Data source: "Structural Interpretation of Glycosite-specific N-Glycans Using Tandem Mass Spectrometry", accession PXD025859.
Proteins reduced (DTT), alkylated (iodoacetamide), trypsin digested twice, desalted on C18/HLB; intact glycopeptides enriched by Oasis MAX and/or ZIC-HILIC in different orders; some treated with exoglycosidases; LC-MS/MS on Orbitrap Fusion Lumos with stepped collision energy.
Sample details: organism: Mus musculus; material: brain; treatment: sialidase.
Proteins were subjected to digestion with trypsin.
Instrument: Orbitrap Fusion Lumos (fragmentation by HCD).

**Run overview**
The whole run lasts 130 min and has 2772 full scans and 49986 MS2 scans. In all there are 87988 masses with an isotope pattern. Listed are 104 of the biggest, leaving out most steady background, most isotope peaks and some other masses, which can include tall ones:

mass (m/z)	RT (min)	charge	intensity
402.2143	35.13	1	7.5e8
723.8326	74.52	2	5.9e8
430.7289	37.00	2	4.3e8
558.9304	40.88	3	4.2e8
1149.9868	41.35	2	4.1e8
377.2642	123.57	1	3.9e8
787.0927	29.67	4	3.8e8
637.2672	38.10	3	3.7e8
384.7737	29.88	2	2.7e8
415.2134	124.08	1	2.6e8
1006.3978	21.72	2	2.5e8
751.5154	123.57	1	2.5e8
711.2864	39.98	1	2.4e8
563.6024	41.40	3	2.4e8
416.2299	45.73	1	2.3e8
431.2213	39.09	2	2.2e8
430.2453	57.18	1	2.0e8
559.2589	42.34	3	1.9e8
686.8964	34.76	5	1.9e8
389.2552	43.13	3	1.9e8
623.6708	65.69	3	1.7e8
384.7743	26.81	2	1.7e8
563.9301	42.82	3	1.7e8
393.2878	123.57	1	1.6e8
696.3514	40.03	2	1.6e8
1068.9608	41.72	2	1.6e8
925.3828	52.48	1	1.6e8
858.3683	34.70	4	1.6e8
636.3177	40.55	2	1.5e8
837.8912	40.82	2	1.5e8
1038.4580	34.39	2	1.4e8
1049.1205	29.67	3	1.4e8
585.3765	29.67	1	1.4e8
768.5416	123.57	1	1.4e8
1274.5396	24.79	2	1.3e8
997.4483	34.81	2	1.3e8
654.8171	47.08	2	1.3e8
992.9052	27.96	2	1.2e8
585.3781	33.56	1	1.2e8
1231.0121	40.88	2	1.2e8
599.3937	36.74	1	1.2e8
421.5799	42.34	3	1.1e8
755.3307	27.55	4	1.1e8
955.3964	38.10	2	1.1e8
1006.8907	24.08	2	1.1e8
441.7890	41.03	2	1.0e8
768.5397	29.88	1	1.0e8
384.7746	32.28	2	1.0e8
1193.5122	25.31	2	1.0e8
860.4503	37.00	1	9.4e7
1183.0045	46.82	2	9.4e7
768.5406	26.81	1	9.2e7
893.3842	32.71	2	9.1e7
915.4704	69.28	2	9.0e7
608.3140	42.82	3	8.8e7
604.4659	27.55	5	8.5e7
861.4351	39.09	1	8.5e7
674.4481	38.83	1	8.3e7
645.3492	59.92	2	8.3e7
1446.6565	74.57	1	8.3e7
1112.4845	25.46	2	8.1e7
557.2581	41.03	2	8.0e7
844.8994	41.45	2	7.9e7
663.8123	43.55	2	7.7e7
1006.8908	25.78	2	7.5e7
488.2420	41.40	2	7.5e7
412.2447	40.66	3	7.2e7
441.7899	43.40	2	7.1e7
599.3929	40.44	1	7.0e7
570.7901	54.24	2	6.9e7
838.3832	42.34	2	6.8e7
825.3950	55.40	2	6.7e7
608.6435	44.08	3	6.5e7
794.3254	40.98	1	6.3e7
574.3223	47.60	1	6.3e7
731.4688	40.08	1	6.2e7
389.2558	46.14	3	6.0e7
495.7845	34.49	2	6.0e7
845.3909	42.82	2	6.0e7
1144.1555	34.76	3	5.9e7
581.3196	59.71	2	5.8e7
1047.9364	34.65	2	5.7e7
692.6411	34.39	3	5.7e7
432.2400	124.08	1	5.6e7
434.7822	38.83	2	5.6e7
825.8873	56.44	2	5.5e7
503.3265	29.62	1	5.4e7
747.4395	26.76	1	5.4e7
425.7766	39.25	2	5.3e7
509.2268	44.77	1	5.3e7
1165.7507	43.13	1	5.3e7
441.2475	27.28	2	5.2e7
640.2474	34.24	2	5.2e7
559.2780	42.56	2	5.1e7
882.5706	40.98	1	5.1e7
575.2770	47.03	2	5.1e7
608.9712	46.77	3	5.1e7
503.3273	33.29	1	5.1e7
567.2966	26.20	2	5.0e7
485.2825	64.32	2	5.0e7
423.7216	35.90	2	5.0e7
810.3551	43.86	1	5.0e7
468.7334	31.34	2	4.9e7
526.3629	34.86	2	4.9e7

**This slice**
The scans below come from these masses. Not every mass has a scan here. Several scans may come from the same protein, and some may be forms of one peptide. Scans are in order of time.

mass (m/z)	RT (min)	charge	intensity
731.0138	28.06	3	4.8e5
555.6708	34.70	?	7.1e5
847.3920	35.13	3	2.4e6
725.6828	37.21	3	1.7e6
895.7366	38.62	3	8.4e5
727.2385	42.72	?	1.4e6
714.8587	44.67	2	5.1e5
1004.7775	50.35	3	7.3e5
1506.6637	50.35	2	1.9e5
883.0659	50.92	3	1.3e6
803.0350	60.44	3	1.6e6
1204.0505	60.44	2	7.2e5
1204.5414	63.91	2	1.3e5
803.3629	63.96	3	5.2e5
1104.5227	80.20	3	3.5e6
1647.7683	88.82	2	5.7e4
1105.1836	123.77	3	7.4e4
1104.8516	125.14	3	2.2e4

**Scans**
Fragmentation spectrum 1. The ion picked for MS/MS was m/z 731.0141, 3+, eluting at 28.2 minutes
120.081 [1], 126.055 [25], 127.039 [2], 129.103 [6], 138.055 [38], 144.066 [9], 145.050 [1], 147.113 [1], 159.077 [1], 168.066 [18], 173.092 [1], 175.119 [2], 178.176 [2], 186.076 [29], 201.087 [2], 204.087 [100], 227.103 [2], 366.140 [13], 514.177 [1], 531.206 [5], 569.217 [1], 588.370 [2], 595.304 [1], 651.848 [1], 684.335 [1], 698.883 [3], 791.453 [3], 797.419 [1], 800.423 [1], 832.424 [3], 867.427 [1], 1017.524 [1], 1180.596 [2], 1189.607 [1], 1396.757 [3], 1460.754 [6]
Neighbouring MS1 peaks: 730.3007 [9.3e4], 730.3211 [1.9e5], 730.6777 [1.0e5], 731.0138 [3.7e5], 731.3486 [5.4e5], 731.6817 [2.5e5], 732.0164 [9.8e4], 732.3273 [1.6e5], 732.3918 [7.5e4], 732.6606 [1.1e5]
Peak annotations: nothing assigned
Proposed peptides: unassigned

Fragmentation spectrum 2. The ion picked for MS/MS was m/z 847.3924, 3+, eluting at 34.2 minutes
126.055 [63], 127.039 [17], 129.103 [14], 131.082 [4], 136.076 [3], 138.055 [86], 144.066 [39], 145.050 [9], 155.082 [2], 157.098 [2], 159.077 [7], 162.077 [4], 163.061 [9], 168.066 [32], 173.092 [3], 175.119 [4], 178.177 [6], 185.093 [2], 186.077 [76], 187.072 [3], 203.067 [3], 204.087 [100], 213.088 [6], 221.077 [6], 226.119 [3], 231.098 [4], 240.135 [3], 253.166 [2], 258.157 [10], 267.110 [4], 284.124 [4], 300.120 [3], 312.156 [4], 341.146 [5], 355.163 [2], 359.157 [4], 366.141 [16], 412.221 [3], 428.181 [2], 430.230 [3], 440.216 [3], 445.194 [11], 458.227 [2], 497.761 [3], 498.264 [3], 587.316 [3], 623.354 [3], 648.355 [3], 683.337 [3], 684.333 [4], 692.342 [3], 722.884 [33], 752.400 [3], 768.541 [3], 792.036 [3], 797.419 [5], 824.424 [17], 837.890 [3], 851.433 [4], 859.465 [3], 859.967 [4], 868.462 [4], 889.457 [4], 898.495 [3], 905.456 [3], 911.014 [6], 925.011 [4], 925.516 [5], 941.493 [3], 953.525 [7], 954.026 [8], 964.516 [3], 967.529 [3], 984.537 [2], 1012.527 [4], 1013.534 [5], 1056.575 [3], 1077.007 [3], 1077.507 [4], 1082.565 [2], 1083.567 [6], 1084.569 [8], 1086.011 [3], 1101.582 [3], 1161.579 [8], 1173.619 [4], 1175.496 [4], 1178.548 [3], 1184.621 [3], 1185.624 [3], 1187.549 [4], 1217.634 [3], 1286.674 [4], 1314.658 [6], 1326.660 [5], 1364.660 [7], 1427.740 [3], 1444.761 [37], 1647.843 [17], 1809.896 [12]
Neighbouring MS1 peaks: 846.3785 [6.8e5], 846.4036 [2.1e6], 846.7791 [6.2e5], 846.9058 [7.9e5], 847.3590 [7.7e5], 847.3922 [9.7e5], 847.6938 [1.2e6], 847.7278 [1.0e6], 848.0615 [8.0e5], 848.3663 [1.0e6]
Peak annotations:
a2 131.082
HexNAc fragment oxonium 138.055
HexNAc fragment oxonium 144.066
b2 159.077
HexNAc-2H2O oxonium 168.066
y1 175.119
HexNAc-H2O oxonium 186.077
HexNAc oxonium 204.087
HexHexNAc oxonium 366.141
y11 2+ 587.316
y6 648.355
b7 684.333
Y0 2+ 722.884
b8 797.419
Y1 2+ 824.424
b9 868.462
y8 898.495
b10 967.529
y11 1173.619
y12 1286.674
Y0 1444.761
Y1 1647.843
Proposed peptides:
1) SAISSTHIAVTMAR, carrying O-linked sugar of composition HexNAc3Hex3 (+1095.397 Da) at an undetermined site (90%)

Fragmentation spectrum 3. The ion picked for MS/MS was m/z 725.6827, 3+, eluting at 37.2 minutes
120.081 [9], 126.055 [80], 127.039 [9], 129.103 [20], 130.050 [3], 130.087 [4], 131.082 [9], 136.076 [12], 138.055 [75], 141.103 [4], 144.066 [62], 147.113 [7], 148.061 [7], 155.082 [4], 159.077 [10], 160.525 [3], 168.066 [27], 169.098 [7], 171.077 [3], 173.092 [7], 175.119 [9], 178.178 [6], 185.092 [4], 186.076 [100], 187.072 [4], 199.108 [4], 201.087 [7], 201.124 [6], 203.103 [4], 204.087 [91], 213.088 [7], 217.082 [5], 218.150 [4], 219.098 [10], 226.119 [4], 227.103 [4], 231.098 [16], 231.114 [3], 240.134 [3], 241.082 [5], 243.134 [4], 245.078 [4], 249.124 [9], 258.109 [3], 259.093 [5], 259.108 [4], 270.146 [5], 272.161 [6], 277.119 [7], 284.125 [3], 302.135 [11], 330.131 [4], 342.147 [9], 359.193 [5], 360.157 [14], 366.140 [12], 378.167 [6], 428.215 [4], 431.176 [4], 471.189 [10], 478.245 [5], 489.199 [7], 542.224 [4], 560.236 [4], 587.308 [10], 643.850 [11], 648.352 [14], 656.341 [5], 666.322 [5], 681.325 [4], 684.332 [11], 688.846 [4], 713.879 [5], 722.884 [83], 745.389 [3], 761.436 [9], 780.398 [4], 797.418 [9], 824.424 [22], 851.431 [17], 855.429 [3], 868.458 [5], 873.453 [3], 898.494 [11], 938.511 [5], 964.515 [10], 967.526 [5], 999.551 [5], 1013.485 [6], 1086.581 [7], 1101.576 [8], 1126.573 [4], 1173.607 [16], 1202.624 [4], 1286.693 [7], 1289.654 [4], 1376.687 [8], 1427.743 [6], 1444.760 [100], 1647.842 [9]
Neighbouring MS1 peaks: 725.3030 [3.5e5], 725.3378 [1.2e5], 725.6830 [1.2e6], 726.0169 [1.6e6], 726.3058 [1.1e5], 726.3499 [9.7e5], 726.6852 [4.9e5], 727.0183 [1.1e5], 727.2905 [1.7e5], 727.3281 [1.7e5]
Peak annotations:
a2 131.082
HexNAc fragment oxonium 138.055
HexNAc fragment oxonium 144.066
b2 159.077
HexNAc-2H2O oxonium 168.066
y1 175.119
HexNAc-H2O oxonium 186.076
int IS 201.124
HexNAc oxonium 204.087
y4-NH3 2+ 231.114
b3 272.161
b4 359.193
HexHexNAc oxonium 366.140
b5-H2O 428.215
y4 478.245
y11 2+ 587.308
y12 2+ 643.850
y6 648.352
a7 656.341
b7-H2O 666.322
b7 684.332
Y0 2+ 722.884
y7 761.436
b8 797.418
Y1 2+ 824.424
b9 868.458
y8 898.494
b10 967.526
y9 999.551
y10 1086.581
y11 1173.607
y12 1286.693
Y0 1444.760
Y1 1647.842
Proposed peptides:
1) SAISSTHIAVTMAR with O-linked sugar of composition HexNAc2Hex2 (+730.264 Da); the site is not settled (90%)

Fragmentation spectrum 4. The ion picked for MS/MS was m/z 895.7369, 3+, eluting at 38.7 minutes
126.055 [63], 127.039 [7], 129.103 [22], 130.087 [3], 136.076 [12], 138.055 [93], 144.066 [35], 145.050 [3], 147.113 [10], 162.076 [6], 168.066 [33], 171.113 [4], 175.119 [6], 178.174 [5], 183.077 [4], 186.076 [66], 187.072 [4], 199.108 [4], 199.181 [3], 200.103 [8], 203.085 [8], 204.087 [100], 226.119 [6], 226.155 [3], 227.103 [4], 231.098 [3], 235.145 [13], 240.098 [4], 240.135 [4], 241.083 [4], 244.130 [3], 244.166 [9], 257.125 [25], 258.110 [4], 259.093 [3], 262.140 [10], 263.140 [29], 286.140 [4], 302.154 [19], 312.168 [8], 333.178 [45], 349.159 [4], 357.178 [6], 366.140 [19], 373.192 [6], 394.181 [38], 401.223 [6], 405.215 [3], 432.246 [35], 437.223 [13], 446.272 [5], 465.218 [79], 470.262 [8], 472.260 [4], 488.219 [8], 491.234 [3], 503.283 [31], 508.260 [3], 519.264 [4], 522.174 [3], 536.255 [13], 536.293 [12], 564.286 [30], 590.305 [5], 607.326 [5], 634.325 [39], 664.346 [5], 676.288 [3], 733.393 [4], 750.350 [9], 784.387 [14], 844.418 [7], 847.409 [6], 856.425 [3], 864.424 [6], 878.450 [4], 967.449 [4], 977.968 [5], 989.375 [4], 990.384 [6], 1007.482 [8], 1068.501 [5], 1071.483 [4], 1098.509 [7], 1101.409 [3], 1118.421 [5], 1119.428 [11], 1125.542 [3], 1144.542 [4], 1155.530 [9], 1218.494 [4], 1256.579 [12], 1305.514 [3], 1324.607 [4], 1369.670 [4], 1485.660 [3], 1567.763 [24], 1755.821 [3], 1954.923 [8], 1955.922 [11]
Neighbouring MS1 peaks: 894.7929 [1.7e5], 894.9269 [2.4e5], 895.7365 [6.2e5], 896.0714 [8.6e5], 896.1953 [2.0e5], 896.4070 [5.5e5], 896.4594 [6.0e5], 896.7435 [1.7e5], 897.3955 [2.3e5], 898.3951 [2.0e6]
Peak annotations:
y1-H2O 129.103
y1-NH3 130.087
HexNAc fragment oxonium 138.055
HexNAc fragment oxonium 144.066
y1 147.113
HexNAc-2H2O oxonium 168.066
int PT-CO 171.113
b2-NH3 183.077
HexNAc-H2O oxonium 186.076
int EG 187.072
int PT 199.108
b2 200.103
HexNAc oxonium 204.087
y2-H2O 226.155
int PE 227.103
b3-NH3 240.098
y2 244.166
b3 257.125
HexHexNAc oxonium 366.140
y4 470.262
y5 607.326
y6 664.346
y15 2+ 784.387
y9 967.449
Y0 2+ 977.968
y10 1068.501
b12-H2O 1144.542
y11 1155.530
y12 1256.579
y13 1369.670
b15 1485.660
y15 1567.763
y17 1755.821
Y0 1954.923
Y0 M+1 1955.922
Proposed peptides:
1) AQGMPTLTSTSSEGHPEPK + O-linked sugar of composition HexNAc2Hex2 (+730.264 Da) (site open) (90%)

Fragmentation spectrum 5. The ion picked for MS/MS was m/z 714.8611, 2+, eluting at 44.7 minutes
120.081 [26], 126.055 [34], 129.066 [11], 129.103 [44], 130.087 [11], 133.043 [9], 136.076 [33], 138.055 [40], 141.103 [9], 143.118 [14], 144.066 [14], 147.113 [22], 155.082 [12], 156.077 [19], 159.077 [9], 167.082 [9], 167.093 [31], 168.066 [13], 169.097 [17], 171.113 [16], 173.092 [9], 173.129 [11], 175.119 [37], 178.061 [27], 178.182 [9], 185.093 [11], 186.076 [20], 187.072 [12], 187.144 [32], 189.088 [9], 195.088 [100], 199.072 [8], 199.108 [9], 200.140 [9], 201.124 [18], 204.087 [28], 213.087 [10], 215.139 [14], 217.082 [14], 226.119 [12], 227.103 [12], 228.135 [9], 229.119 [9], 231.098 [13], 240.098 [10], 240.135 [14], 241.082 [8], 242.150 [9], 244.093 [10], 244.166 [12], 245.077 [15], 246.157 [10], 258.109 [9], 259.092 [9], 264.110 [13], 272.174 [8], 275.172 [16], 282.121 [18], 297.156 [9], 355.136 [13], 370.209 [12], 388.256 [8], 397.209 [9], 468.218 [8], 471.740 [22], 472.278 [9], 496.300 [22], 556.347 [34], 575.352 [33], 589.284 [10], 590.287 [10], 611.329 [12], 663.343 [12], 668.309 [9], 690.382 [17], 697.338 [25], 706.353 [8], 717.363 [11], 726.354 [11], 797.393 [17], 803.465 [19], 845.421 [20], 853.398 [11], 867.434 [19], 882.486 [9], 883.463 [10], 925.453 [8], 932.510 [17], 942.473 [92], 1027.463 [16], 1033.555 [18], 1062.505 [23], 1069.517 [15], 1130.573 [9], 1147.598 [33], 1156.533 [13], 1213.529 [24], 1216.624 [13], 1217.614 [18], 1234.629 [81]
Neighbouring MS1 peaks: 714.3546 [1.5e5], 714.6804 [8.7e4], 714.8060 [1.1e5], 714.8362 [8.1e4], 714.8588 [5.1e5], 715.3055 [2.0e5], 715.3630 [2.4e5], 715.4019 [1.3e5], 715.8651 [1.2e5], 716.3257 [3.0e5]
Peak annotations:
a2 167.093
y1 175.119
b2 195.088
b3-H2O 264.110
b3 282.121
b9-H2O 2+ 468.218
y5 575.352
y6 690.382
y7 803.465
y8 932.510
y9 1033.555
y10-NH3 1130.573
y10 1147.598
y11-H2O 1216.624
y11-NH3 1217.614
y11 1234.629
Proposed peptides:
1) GHSNTEIDVTSLR (99%)

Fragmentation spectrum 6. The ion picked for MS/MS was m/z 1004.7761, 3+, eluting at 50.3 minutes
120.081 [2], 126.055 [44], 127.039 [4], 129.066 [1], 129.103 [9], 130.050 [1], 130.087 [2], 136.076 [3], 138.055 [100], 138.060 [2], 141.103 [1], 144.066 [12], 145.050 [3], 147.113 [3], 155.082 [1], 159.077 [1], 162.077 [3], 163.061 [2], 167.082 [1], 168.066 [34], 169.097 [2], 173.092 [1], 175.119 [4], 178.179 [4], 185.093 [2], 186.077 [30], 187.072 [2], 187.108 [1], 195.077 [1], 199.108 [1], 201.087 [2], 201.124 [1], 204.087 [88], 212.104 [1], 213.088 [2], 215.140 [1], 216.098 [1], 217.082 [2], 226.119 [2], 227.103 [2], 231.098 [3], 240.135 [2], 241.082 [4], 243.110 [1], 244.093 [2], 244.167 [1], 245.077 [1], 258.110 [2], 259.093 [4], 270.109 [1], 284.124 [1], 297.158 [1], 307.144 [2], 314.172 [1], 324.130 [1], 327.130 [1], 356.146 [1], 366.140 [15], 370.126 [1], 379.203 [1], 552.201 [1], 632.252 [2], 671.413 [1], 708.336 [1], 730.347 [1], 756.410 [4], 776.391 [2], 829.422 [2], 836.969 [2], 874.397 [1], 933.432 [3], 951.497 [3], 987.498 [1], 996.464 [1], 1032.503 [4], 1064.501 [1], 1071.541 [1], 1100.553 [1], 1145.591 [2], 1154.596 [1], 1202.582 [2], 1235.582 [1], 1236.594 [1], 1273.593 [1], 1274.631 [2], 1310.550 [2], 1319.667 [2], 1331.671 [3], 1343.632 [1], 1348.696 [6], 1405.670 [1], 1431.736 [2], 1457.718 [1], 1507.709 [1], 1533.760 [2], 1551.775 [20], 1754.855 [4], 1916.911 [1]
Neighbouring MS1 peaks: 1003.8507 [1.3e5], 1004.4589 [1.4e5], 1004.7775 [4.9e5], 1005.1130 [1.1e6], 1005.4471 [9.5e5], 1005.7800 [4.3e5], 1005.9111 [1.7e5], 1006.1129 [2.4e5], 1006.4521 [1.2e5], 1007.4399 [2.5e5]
Peak annotations:
y1-H2O 129.103
y1-NH3 130.087
imm(Y) 136.076
HexNAc fragment oxonium 138.055
HexNAc fragment oxonium 144.066
y1 147.113
HexNAc-2H2O oxonium 168.066
HexNAc-H2O oxonium 186.077
HexNAc oxonium 204.087
int TL 215.140
b2 216.098
HexHexNAc oxonium 366.140
b6 730.347
y6 756.410
Y1 2+ 776.391
b7 829.422
b9 1071.541
b10 1202.582
Y0 1348.696
Y1 1551.775
Y2 1754.855
Y3 1916.911
Proposed peptides:
1) TN[Glycan:HexNAc5Hex4]YTLHVIEMK (90%)

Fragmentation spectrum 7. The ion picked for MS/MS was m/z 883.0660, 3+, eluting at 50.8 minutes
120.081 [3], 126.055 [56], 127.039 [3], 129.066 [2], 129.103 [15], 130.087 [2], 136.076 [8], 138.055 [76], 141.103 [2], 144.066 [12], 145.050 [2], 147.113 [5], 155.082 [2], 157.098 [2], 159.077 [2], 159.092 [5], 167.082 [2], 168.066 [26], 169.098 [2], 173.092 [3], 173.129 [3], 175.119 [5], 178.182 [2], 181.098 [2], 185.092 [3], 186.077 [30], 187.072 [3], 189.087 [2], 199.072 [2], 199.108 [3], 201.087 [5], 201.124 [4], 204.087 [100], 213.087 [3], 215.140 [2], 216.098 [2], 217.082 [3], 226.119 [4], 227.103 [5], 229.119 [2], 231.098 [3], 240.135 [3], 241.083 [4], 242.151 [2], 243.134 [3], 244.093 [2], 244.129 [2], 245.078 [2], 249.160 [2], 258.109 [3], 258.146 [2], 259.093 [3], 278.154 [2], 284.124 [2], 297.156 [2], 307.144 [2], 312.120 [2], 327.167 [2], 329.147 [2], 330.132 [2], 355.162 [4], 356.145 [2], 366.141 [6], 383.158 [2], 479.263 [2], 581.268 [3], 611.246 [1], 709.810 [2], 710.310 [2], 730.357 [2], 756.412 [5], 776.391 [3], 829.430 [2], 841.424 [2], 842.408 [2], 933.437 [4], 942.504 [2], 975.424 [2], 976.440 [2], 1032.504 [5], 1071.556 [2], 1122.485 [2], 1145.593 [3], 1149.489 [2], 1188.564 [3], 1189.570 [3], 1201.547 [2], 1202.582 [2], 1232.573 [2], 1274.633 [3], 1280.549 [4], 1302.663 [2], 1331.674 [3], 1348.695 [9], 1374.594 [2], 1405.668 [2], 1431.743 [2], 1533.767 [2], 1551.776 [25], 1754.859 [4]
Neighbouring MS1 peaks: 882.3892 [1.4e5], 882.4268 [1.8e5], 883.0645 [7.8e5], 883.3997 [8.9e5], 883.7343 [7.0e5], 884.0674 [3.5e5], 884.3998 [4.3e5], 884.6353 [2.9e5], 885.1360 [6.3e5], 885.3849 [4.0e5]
Peak annotations:
y1-H2O 129.103
y1-NH3 130.087
imm(Y) 136.076
HexNAc fragment oxonium 138.055
HexNAc fragment oxonium 144.066
y1 147.113
HexNAc-2H2O oxonium 168.066
HexNAc-H2O oxonium 186.077
b2-NH3 199.072
HexNAc oxonium 204.087
int TL 215.140
b2 216.098
int IE 243.134
y2 278.154
HexHexNAc oxonium 366.141
int HVIE 479.263
b6 730.357
y6 756.412
Y1 2+ 776.391
b7 829.430
b8 942.504
b9 1071.556
b10 1202.582
Y0 1348.695
Y1 1551.776
Y2 1754.859
Proposed peptides:
1) TN[Glycan:HexNAc4Hex3]YTLHVIEMK (90%)

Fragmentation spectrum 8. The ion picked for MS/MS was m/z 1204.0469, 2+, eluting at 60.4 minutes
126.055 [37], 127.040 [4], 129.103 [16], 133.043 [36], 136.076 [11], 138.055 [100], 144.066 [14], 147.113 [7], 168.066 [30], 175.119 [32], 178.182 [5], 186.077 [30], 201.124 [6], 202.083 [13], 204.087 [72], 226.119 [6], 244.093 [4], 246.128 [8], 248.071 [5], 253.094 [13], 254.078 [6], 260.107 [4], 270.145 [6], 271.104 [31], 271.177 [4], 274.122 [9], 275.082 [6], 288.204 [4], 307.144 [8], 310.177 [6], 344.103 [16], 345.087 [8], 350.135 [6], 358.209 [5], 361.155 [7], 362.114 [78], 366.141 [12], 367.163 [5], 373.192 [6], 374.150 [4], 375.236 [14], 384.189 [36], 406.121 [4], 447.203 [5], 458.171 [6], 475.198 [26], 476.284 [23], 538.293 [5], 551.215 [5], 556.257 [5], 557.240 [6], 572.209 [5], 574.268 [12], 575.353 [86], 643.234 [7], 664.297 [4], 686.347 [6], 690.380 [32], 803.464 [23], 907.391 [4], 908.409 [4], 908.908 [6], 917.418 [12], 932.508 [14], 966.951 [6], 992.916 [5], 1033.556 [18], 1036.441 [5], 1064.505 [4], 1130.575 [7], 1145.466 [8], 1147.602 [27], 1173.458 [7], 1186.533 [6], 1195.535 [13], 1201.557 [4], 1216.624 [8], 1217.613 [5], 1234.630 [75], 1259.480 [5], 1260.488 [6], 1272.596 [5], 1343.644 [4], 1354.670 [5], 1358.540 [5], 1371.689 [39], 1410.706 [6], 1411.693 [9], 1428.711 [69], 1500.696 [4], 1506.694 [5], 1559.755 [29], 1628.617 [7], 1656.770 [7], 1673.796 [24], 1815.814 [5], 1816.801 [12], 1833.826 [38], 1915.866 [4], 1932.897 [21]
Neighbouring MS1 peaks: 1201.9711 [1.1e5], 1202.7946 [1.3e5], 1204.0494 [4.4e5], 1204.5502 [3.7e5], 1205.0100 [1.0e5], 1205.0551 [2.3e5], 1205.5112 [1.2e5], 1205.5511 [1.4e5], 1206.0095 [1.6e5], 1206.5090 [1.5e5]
Compared with scan 5, this peptide measures about 978.37 Da heavier. Shared peaks include that scan's y1, y5, y6, y7, y8, y9, y10 and y11. Shifted by that mass: that scan's b2 to 1173.458 (b10 here), b3 to 1260.488 (b11 here).
Peak annotations:
imm(C(cam)) 133.043
y1 175.119
int VT 201.124
b2 202.083
int C[Carbamidomethyl]I-CO 246.128
int SC[Carbamidomethyl] 248.071
int VC[Carbamidomethyl] 260.107
y2-NH3 271.177
int C[Carbamidomethyl]I 274.122
int C[Carbamidomethyl]N 275.082
y2 288.204
b3-H2O 344.103
b3-NH3 345.087
y3-NH3 358.209
int SC[Carbamidomethyl]I 361.155
b3 362.114
int C[Carbamidomethyl]IV 373.192
int VC[Carbamidomethyl]N 374.150
y3 375.236
int C[Carbamidomethyl]NM 406.121
a4 447.203
b4-NH3 458.171
b4 475.198
y4 476.284
b5-H2O 556.257
b5-NH3 557.240
b5 574.268
y5 575.353
y12 2+ 686.347
y6 690.380
y7 803.464
y16-H2O 2+ 908.409
y16-NH3 2+ 908.908
y16 2+ 917.418
y8 932.508
y17 2+ 966.951
y9 1033.556
y10-NH3 1130.575
a10 1145.466
y10 1147.602
b10 1173.458
p-NH3 2+ 1195.535
y11-H2O 1216.624
y11-NH3 1217.613
y11 1234.630
b11 1260.488
y12-NH3 1354.670
y12 1371.689
y13-H2O 1410.706
y13-NH3 1411.693
y13 1428.711
y14 1559.755
y15-NH3 1656.770
y15 1673.796
y16-H2O 1815.814
y16-NH3 1816.801
y16 1833.826
y17-NH3 1915.866
y17 1932.897
Proposed peptides:
1) NSC[Carbamidomethyl]IVC[Carbamidomethyl]NMGHSNTEIDVTSLR (99%)

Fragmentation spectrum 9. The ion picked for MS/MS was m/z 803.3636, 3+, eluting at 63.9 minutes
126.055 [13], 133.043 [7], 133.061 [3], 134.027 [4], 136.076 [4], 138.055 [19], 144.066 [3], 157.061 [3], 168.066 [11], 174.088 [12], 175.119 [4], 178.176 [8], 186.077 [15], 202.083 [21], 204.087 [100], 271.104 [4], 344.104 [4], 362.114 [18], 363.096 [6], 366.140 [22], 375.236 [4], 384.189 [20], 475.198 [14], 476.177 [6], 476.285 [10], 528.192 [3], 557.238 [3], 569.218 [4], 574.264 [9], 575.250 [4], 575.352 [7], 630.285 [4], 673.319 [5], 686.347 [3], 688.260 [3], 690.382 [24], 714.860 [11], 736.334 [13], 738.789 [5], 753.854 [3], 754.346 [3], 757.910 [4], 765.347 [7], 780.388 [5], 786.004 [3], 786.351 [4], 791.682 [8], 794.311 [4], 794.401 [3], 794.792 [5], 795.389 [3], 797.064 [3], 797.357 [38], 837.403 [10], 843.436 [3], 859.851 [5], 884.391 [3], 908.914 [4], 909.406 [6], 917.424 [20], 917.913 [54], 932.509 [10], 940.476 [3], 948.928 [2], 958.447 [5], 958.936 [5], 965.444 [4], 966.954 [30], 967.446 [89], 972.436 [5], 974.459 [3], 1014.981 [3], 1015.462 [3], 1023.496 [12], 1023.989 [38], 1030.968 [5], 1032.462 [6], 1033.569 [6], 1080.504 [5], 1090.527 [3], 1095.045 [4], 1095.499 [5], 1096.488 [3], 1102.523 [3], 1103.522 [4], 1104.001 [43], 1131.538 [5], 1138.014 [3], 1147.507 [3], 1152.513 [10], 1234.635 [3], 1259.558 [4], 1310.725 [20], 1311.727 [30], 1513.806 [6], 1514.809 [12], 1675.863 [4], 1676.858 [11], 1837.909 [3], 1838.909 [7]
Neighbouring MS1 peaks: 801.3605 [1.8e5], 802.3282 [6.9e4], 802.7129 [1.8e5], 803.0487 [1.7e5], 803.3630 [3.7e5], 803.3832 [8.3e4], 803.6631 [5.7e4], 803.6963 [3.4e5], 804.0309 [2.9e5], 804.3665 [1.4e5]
Compared with scan 8, this peptide measures about 0.99 Da heavier. Shared peaks include that scan's y1, y3, y4, y5, y6, y8, y11 and y12 2+. Moved by the same mass, divided by the ion's charge: that scan's y16 2+ to 917.913, y17 2+ to 967.446.
Peak annotations:
imm(C(cam)) 133.043
a2 174.088
y1 175.119
b2 202.083
b3-H2O 344.104
b3 362.114
y3 375.236
b4 475.198
y4 476.285
b5-NH3 557.238
b5 574.264
y5 575.352
y12 2+ 686.347
b12 2+ 688.260
y6 690.382
y13 2+ 714.860
y19 3+ 736.334
b13 2+ 738.789
y20 3+ 765.347
y14 2+ 780.388
b14-H2O 2+ 794.311
b14-NH3 2+ 794.792
p-H2O 3+ 797.357
b15 2+ 859.851
y16-H2O 2+ 908.914
y16 2+ 917.913
y8 932.509
y17-H2O 2+ 958.447
y17-NH3 2+ 958.936
y17 2+ 967.446
y18-H2O 2+ 1014.981
y18-NH3 2+ 1015.462
y18 2+ 1023.989
y19-NH3 2+ 1095.499
y19 2+ 1104.001
y20 2+ 1147.507
y11 1234.635
Proposed peptides:
1) NSC[Carbamidomethyl]IVC[Carbamidomethyl]N[Deamidated]MGHSNTEIDVTSLR (95%)

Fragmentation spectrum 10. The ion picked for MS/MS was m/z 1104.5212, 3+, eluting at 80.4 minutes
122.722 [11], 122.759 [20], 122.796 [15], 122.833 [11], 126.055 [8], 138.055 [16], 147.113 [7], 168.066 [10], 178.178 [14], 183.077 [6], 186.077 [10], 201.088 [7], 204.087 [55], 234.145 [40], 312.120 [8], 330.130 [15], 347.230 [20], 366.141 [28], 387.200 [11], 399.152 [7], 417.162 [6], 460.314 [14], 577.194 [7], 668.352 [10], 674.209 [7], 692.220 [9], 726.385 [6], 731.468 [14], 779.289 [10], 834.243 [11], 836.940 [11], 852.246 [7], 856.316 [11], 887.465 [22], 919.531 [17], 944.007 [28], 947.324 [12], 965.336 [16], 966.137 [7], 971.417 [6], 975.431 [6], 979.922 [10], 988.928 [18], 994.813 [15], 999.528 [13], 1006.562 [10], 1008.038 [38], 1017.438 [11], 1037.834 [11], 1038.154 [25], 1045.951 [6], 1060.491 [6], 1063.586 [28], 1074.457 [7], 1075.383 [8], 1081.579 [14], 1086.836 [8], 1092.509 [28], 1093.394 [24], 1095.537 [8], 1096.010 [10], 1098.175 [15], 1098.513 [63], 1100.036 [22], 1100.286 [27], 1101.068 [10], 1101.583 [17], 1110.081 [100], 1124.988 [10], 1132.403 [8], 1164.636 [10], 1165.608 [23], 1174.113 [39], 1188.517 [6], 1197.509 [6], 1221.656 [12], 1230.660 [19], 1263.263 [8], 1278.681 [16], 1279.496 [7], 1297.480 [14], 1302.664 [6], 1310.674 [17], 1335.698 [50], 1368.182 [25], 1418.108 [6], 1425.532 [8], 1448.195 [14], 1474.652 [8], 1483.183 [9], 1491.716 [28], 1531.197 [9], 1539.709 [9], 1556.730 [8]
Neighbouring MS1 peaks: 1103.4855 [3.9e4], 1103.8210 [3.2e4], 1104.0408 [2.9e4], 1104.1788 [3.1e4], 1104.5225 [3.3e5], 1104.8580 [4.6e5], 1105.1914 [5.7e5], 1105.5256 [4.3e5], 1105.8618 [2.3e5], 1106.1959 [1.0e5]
Peak annotations:
y1 147.113
b2-H2O 183.077
b2 201.088
y2 234.145
b3-H2O 312.120
b3 330.130
y3 347.230
b4-H2O 399.152
b4 417.162
y4 460.314
b5 577.194
y15 2+ 668.352
b6-H2O 674.209
b6 692.220
y7 731.468
b7-H2O 834.243
y18 2+ 836.940
b7 852.246
y19 2+ 887.465
y9 919.531
y20 2+ 944.007
b8-H2O 947.324
b8 965.336
b17-H2O 2+ 979.922
b17 2+ 988.928
y29 3+ 994.813
y21-NH3 2+ 999.528
y10 1006.562
y21 2+ 1008.038
b18 2+ 1017.438
b19 2+ 1045.951
y11 1063.586
b20 2+ 1074.457
b9-H2O 1075.383
y22 2+ 1081.579
b9 1093.394
p-H2O 3+ 1098.513
y23-H2O 2+ 1101.068
y23 2+ 1110.081
b21 2+ 1124.988
b10-H2O 1132.403
y12 1164.636
y24-NH3 2+ 1165.608
y24 2+ 1174.113
y13 1221.656
y25 2+ 1230.660
y14 1278.681
b11 1297.480
y26 2+ 1310.674
y15 1335.698
y27 2+ 1368.182
b28-NH3 2+ 1418.108
y28 2+ 1448.195
b29-NH3 2+ 1474.652
y29 2+ 1491.716
b30-NH3 2+ 1531.197
b30 2+ 1539.709
Proposed peptides:
1) EAESC[Carbamidomethyl]DC[Carbamidomethyl]LQGFQLTHSLGGGTGSGMGTLLISK (80%)
2) EAESC[Carbamidomethyl]DC[Carbamidomethyl]LQGFQLTHSLGGGTGSGMGTLLLSK (15%)

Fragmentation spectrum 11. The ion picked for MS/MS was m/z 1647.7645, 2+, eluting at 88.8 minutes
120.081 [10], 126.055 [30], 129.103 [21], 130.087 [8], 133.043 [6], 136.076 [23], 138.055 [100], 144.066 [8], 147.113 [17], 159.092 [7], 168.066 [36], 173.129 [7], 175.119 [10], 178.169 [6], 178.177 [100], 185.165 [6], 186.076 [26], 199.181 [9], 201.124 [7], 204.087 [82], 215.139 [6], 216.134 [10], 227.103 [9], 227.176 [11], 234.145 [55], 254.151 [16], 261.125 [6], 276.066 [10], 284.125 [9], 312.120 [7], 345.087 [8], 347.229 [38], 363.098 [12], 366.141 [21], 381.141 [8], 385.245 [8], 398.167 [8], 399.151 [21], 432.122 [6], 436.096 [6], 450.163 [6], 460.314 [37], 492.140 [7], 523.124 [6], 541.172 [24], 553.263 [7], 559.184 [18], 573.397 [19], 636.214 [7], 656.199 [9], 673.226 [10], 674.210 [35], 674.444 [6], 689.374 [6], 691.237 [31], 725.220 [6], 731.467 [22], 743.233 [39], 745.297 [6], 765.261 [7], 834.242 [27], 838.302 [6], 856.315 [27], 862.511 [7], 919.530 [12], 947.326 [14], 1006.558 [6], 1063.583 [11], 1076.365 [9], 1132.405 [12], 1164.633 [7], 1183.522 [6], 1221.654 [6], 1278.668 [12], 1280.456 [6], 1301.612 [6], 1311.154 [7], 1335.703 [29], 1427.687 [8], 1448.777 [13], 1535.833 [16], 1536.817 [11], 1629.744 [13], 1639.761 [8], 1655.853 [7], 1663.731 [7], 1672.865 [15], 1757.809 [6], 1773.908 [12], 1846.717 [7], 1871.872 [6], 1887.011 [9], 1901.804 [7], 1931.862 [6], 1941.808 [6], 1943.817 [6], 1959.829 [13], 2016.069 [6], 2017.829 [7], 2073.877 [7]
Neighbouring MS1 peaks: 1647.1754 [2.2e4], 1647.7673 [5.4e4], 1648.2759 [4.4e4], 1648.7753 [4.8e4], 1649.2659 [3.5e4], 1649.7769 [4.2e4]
Peak annotations:
imm(F) 120.081
y1-H2O 129.103
y1-NH3 130.087
imm(C(cam)) 133.043
y1 147.113
y2-H2O 216.134
y2 234.145
b3-H2O 312.120
int SC[Carbamidomethyl]D-H2O 345.087
y3 347.229
int SC[Carbamidomethyl]D 363.098
int GTLL 385.245
b4-H2O 399.151
int C[Carbamidomethyl]DC[Carbamidomethyl] 436.096
y4 460.314
int ESC[Carbamidomethyl]D 492.140
int SC[Carbamidomethyl]DC[Carbamidomethyl] 523.124
b5-H2O 559.184
y5 573.397
b6-H2O 674.210
y6 674.444
y7 731.467
b7-H2O 834.242
y8 862.511
y9 919.530
b8-H2O 947.326
y10 1006.558
y11 1063.583
b9-NH3 1076.365
b10-H2O 1132.405
y12 1164.633
y13 1221.654
y14 1278.668
b11-NH3 1280.456
y15 1335.703
y16 1448.777
y17 1535.833
y18-NH3 1655.853
y18 1672.865
y19 1773.908
b16 1846.717
y20 1887.011
b17-H2O 1941.808
b17 1959.829
b19 2073.877
Proposed peptides:
1) EAESC[Carbamidomethyl]DC[Carbamidomethyl]LQGFQ[Ammonia-loss]LTHSLGGGTGSGMGTLLISK (50%)
2) EAESC[Carbamidomethyl]DC[Carbamidomethyl]LQ[Ammonia-loss]GFQLTHSLGGGTGSGMGTLLISK (10%)
3) EAESC[Carbamidomethyl]DC[Carbamidomethyl]LQ[Ammonia-loss]GFQLTHSLGGGTGSGMGTLLLSK (10%)

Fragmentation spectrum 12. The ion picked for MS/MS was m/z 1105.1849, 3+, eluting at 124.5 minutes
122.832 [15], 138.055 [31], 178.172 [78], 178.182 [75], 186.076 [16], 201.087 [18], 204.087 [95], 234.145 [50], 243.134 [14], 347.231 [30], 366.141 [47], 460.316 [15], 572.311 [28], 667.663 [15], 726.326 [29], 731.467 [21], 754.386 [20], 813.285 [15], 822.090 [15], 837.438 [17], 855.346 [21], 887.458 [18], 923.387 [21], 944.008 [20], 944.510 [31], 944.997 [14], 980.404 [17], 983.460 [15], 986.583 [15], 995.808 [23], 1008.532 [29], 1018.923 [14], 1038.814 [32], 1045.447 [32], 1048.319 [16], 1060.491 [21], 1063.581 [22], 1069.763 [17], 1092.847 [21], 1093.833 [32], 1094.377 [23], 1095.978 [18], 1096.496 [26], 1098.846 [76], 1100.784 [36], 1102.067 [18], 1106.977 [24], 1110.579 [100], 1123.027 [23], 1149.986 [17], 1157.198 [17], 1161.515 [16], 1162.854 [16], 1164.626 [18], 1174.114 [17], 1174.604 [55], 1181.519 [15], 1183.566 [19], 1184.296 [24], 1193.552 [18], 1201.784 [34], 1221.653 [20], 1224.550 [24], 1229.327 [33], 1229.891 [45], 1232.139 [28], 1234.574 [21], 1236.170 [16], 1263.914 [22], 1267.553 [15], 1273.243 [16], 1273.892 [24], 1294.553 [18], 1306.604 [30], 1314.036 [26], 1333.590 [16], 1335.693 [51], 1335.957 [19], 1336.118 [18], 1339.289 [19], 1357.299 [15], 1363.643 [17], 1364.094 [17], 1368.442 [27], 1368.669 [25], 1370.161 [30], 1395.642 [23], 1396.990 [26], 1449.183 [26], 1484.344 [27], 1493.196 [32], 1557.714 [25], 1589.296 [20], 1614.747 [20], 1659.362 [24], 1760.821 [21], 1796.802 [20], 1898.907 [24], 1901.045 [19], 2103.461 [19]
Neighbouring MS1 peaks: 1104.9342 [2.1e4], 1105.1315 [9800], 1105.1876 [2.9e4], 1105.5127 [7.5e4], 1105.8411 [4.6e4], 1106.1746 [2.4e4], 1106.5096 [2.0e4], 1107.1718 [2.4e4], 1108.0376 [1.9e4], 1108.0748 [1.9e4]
Peak annotations:
b2 201.087
y2 234.145
y3 347.231
y4 460.316
y7 731.467
y19 2+ 887.458
y20 2+ 944.008
y20 2+ M+1 944.510
b17-H2O 2+ 980.404
y21 2+ 1008.532
y11 1063.581
p-H2O 3+ 1098.846
y23-NH3 2+ 1102.067
y23 2+ 1110.579
y12 1164.626
y24 2+ 1174.604
y13 1221.653
y15 1335.693
y27 2+ 1368.669
Proposed peptides:
1) EAESC[Carbamidomethyl]DC[Carbamidomethyl]LQGFQ[Deamidated]LTHSLGGGTGSGMGTLLISK with an M+1 precursor (85%)

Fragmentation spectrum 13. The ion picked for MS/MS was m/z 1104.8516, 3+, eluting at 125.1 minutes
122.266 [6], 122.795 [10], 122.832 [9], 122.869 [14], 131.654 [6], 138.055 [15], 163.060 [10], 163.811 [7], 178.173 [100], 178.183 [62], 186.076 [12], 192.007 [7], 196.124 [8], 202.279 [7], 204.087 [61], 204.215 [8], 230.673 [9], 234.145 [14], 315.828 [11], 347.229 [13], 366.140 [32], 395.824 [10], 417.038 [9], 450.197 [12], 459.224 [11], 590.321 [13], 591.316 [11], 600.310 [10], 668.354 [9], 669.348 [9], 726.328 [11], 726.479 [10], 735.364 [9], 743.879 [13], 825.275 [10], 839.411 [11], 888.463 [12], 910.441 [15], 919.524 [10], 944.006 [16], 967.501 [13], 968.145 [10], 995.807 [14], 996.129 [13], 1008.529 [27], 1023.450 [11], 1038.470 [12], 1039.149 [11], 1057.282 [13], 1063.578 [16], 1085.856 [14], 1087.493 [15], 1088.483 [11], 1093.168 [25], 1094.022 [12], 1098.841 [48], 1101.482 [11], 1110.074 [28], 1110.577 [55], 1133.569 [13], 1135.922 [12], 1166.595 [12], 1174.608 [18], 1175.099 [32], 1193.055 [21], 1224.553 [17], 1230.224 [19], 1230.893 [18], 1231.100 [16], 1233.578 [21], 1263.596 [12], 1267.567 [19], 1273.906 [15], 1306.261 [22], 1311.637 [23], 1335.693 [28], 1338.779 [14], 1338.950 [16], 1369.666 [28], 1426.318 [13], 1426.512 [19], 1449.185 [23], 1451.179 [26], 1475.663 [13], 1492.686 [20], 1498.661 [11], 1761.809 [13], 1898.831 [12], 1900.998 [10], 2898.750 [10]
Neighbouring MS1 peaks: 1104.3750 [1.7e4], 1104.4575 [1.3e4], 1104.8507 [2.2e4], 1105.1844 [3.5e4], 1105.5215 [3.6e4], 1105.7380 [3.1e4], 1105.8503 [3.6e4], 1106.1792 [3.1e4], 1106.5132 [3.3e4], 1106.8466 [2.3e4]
Peak annotations:
y2 234.145
y3 347.229
y15 2+ 668.354
y9 919.524
y20 2+ 944.006
y21 2+ 1008.529
y11 1063.578
p-H2O 3+ 1098.841
y23 2+ 1110.577
y24 2+ 1174.608
y15 1335.693
b12 1426.512
Proposed peptides:
1) EAESC[Carbamidomethyl]DC[Carbamidomethyl]LQGFQ[Deamidated]LTHSLGGGTGSGMGTLLISK (40%)
2) EAESC[Carbamidomethyl]DC[Carbamidomethyl]LQGFQ[Deamidated]LTHSLGGGTGSGMGTLLLSK (40%)

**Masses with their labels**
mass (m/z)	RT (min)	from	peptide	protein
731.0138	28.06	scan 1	unknown	-
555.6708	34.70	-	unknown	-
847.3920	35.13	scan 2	SAISSTHIAVTMAR + O-linked sugar of composition HexNAc3Hex3 (+1095.397 Da) (site open)	Ncan
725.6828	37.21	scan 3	SAISSTHIAVTMAR + O-linked sugar of composition HexNAc2Hex2 (+730.264 Da) (site open)	Ncan
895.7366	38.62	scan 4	AQGMPTLTSTSSEGHPEPK plus O-linked sugar of composition HexNAc2Hex2 (+730.264 Da), site not determined	Ncan
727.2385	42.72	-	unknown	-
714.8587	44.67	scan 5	GHSNTEIDVTSLR	Ahcyl1
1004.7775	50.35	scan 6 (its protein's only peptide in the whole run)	TN[Glycan:HexNAc5Hex4]YTLHVIEMK	Gria1 (rests on one peptide)
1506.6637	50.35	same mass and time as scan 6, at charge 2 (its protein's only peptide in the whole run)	TN[Glycan:HexNAc5Hex4]YTLHVIEMK	Gria1 (rests on one peptide)
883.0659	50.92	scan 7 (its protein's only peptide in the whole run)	TN[Glycan:HexNAc4Hex3]YTLHVIEMK	Gria1 (rests on one peptide)
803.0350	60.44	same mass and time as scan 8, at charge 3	NSC[Carbamidomethyl]IVC[Carbamidomethyl]NMGHSNTEIDVTSLR	Ahcyl1
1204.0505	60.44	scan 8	NSC[Carbamidomethyl]IVC[Carbamidomethyl]NMGHSNTEIDVTSLR	Ahcyl1
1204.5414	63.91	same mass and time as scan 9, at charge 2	NSC[Carbamidomethyl]IVC[Carbamidomethyl]N[Deamidated]MGHSNTEIDVTSLR	Ahcyl1
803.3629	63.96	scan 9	NSC[Carbamidomethyl]IVC[Carbamidomethyl]N[Deamidated]MGHSNTEIDVTSLR	Ahcyl1
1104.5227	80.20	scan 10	EAESC[Carbamidomethyl]DC[Carbamidomethyl]LQGFQLTHSLGGGTGSGMGTLLISK (I or L uncertain)	Tubb4b (or a close relative)
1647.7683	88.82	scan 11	EAESC[Carbamidomethyl]DC[Carbamidomethyl]LQGFQ[Ammonia-loss]LTHSLGGGTGSGMGTLLISK (uncertain)	Tubb4b (or a close relative), if the peptide is right
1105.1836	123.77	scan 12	EAESC[Carbamidomethyl]DC[Carbamidomethyl]LQGFQ[Deamidated]LTHSLGGGTGSGMGTLLISK with an M+1 precursor	Tubb4b (or a close relative)
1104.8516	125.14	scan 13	EAESC[Carbamidomethyl]DC[Carbamidomethyl]LQGFQ[Deamidated]LTHSLGGGTGSGMGTLLISK (I or L uncertain)	Tubb4b (or a close relative)

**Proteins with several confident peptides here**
- Scans 2, 3 and 4: 2 peptides of Neurocan core protein (Ncan, P55066). These scans cover residues 845-877 of its 1268 residues.
- Scans 5, 8 and 9: 2 peptides of S-adenosylhomocysteine hydrolase-like protein 1 (Ahcyl1, Q80SW1). These scans cover residues 390-410 of its 530 residues.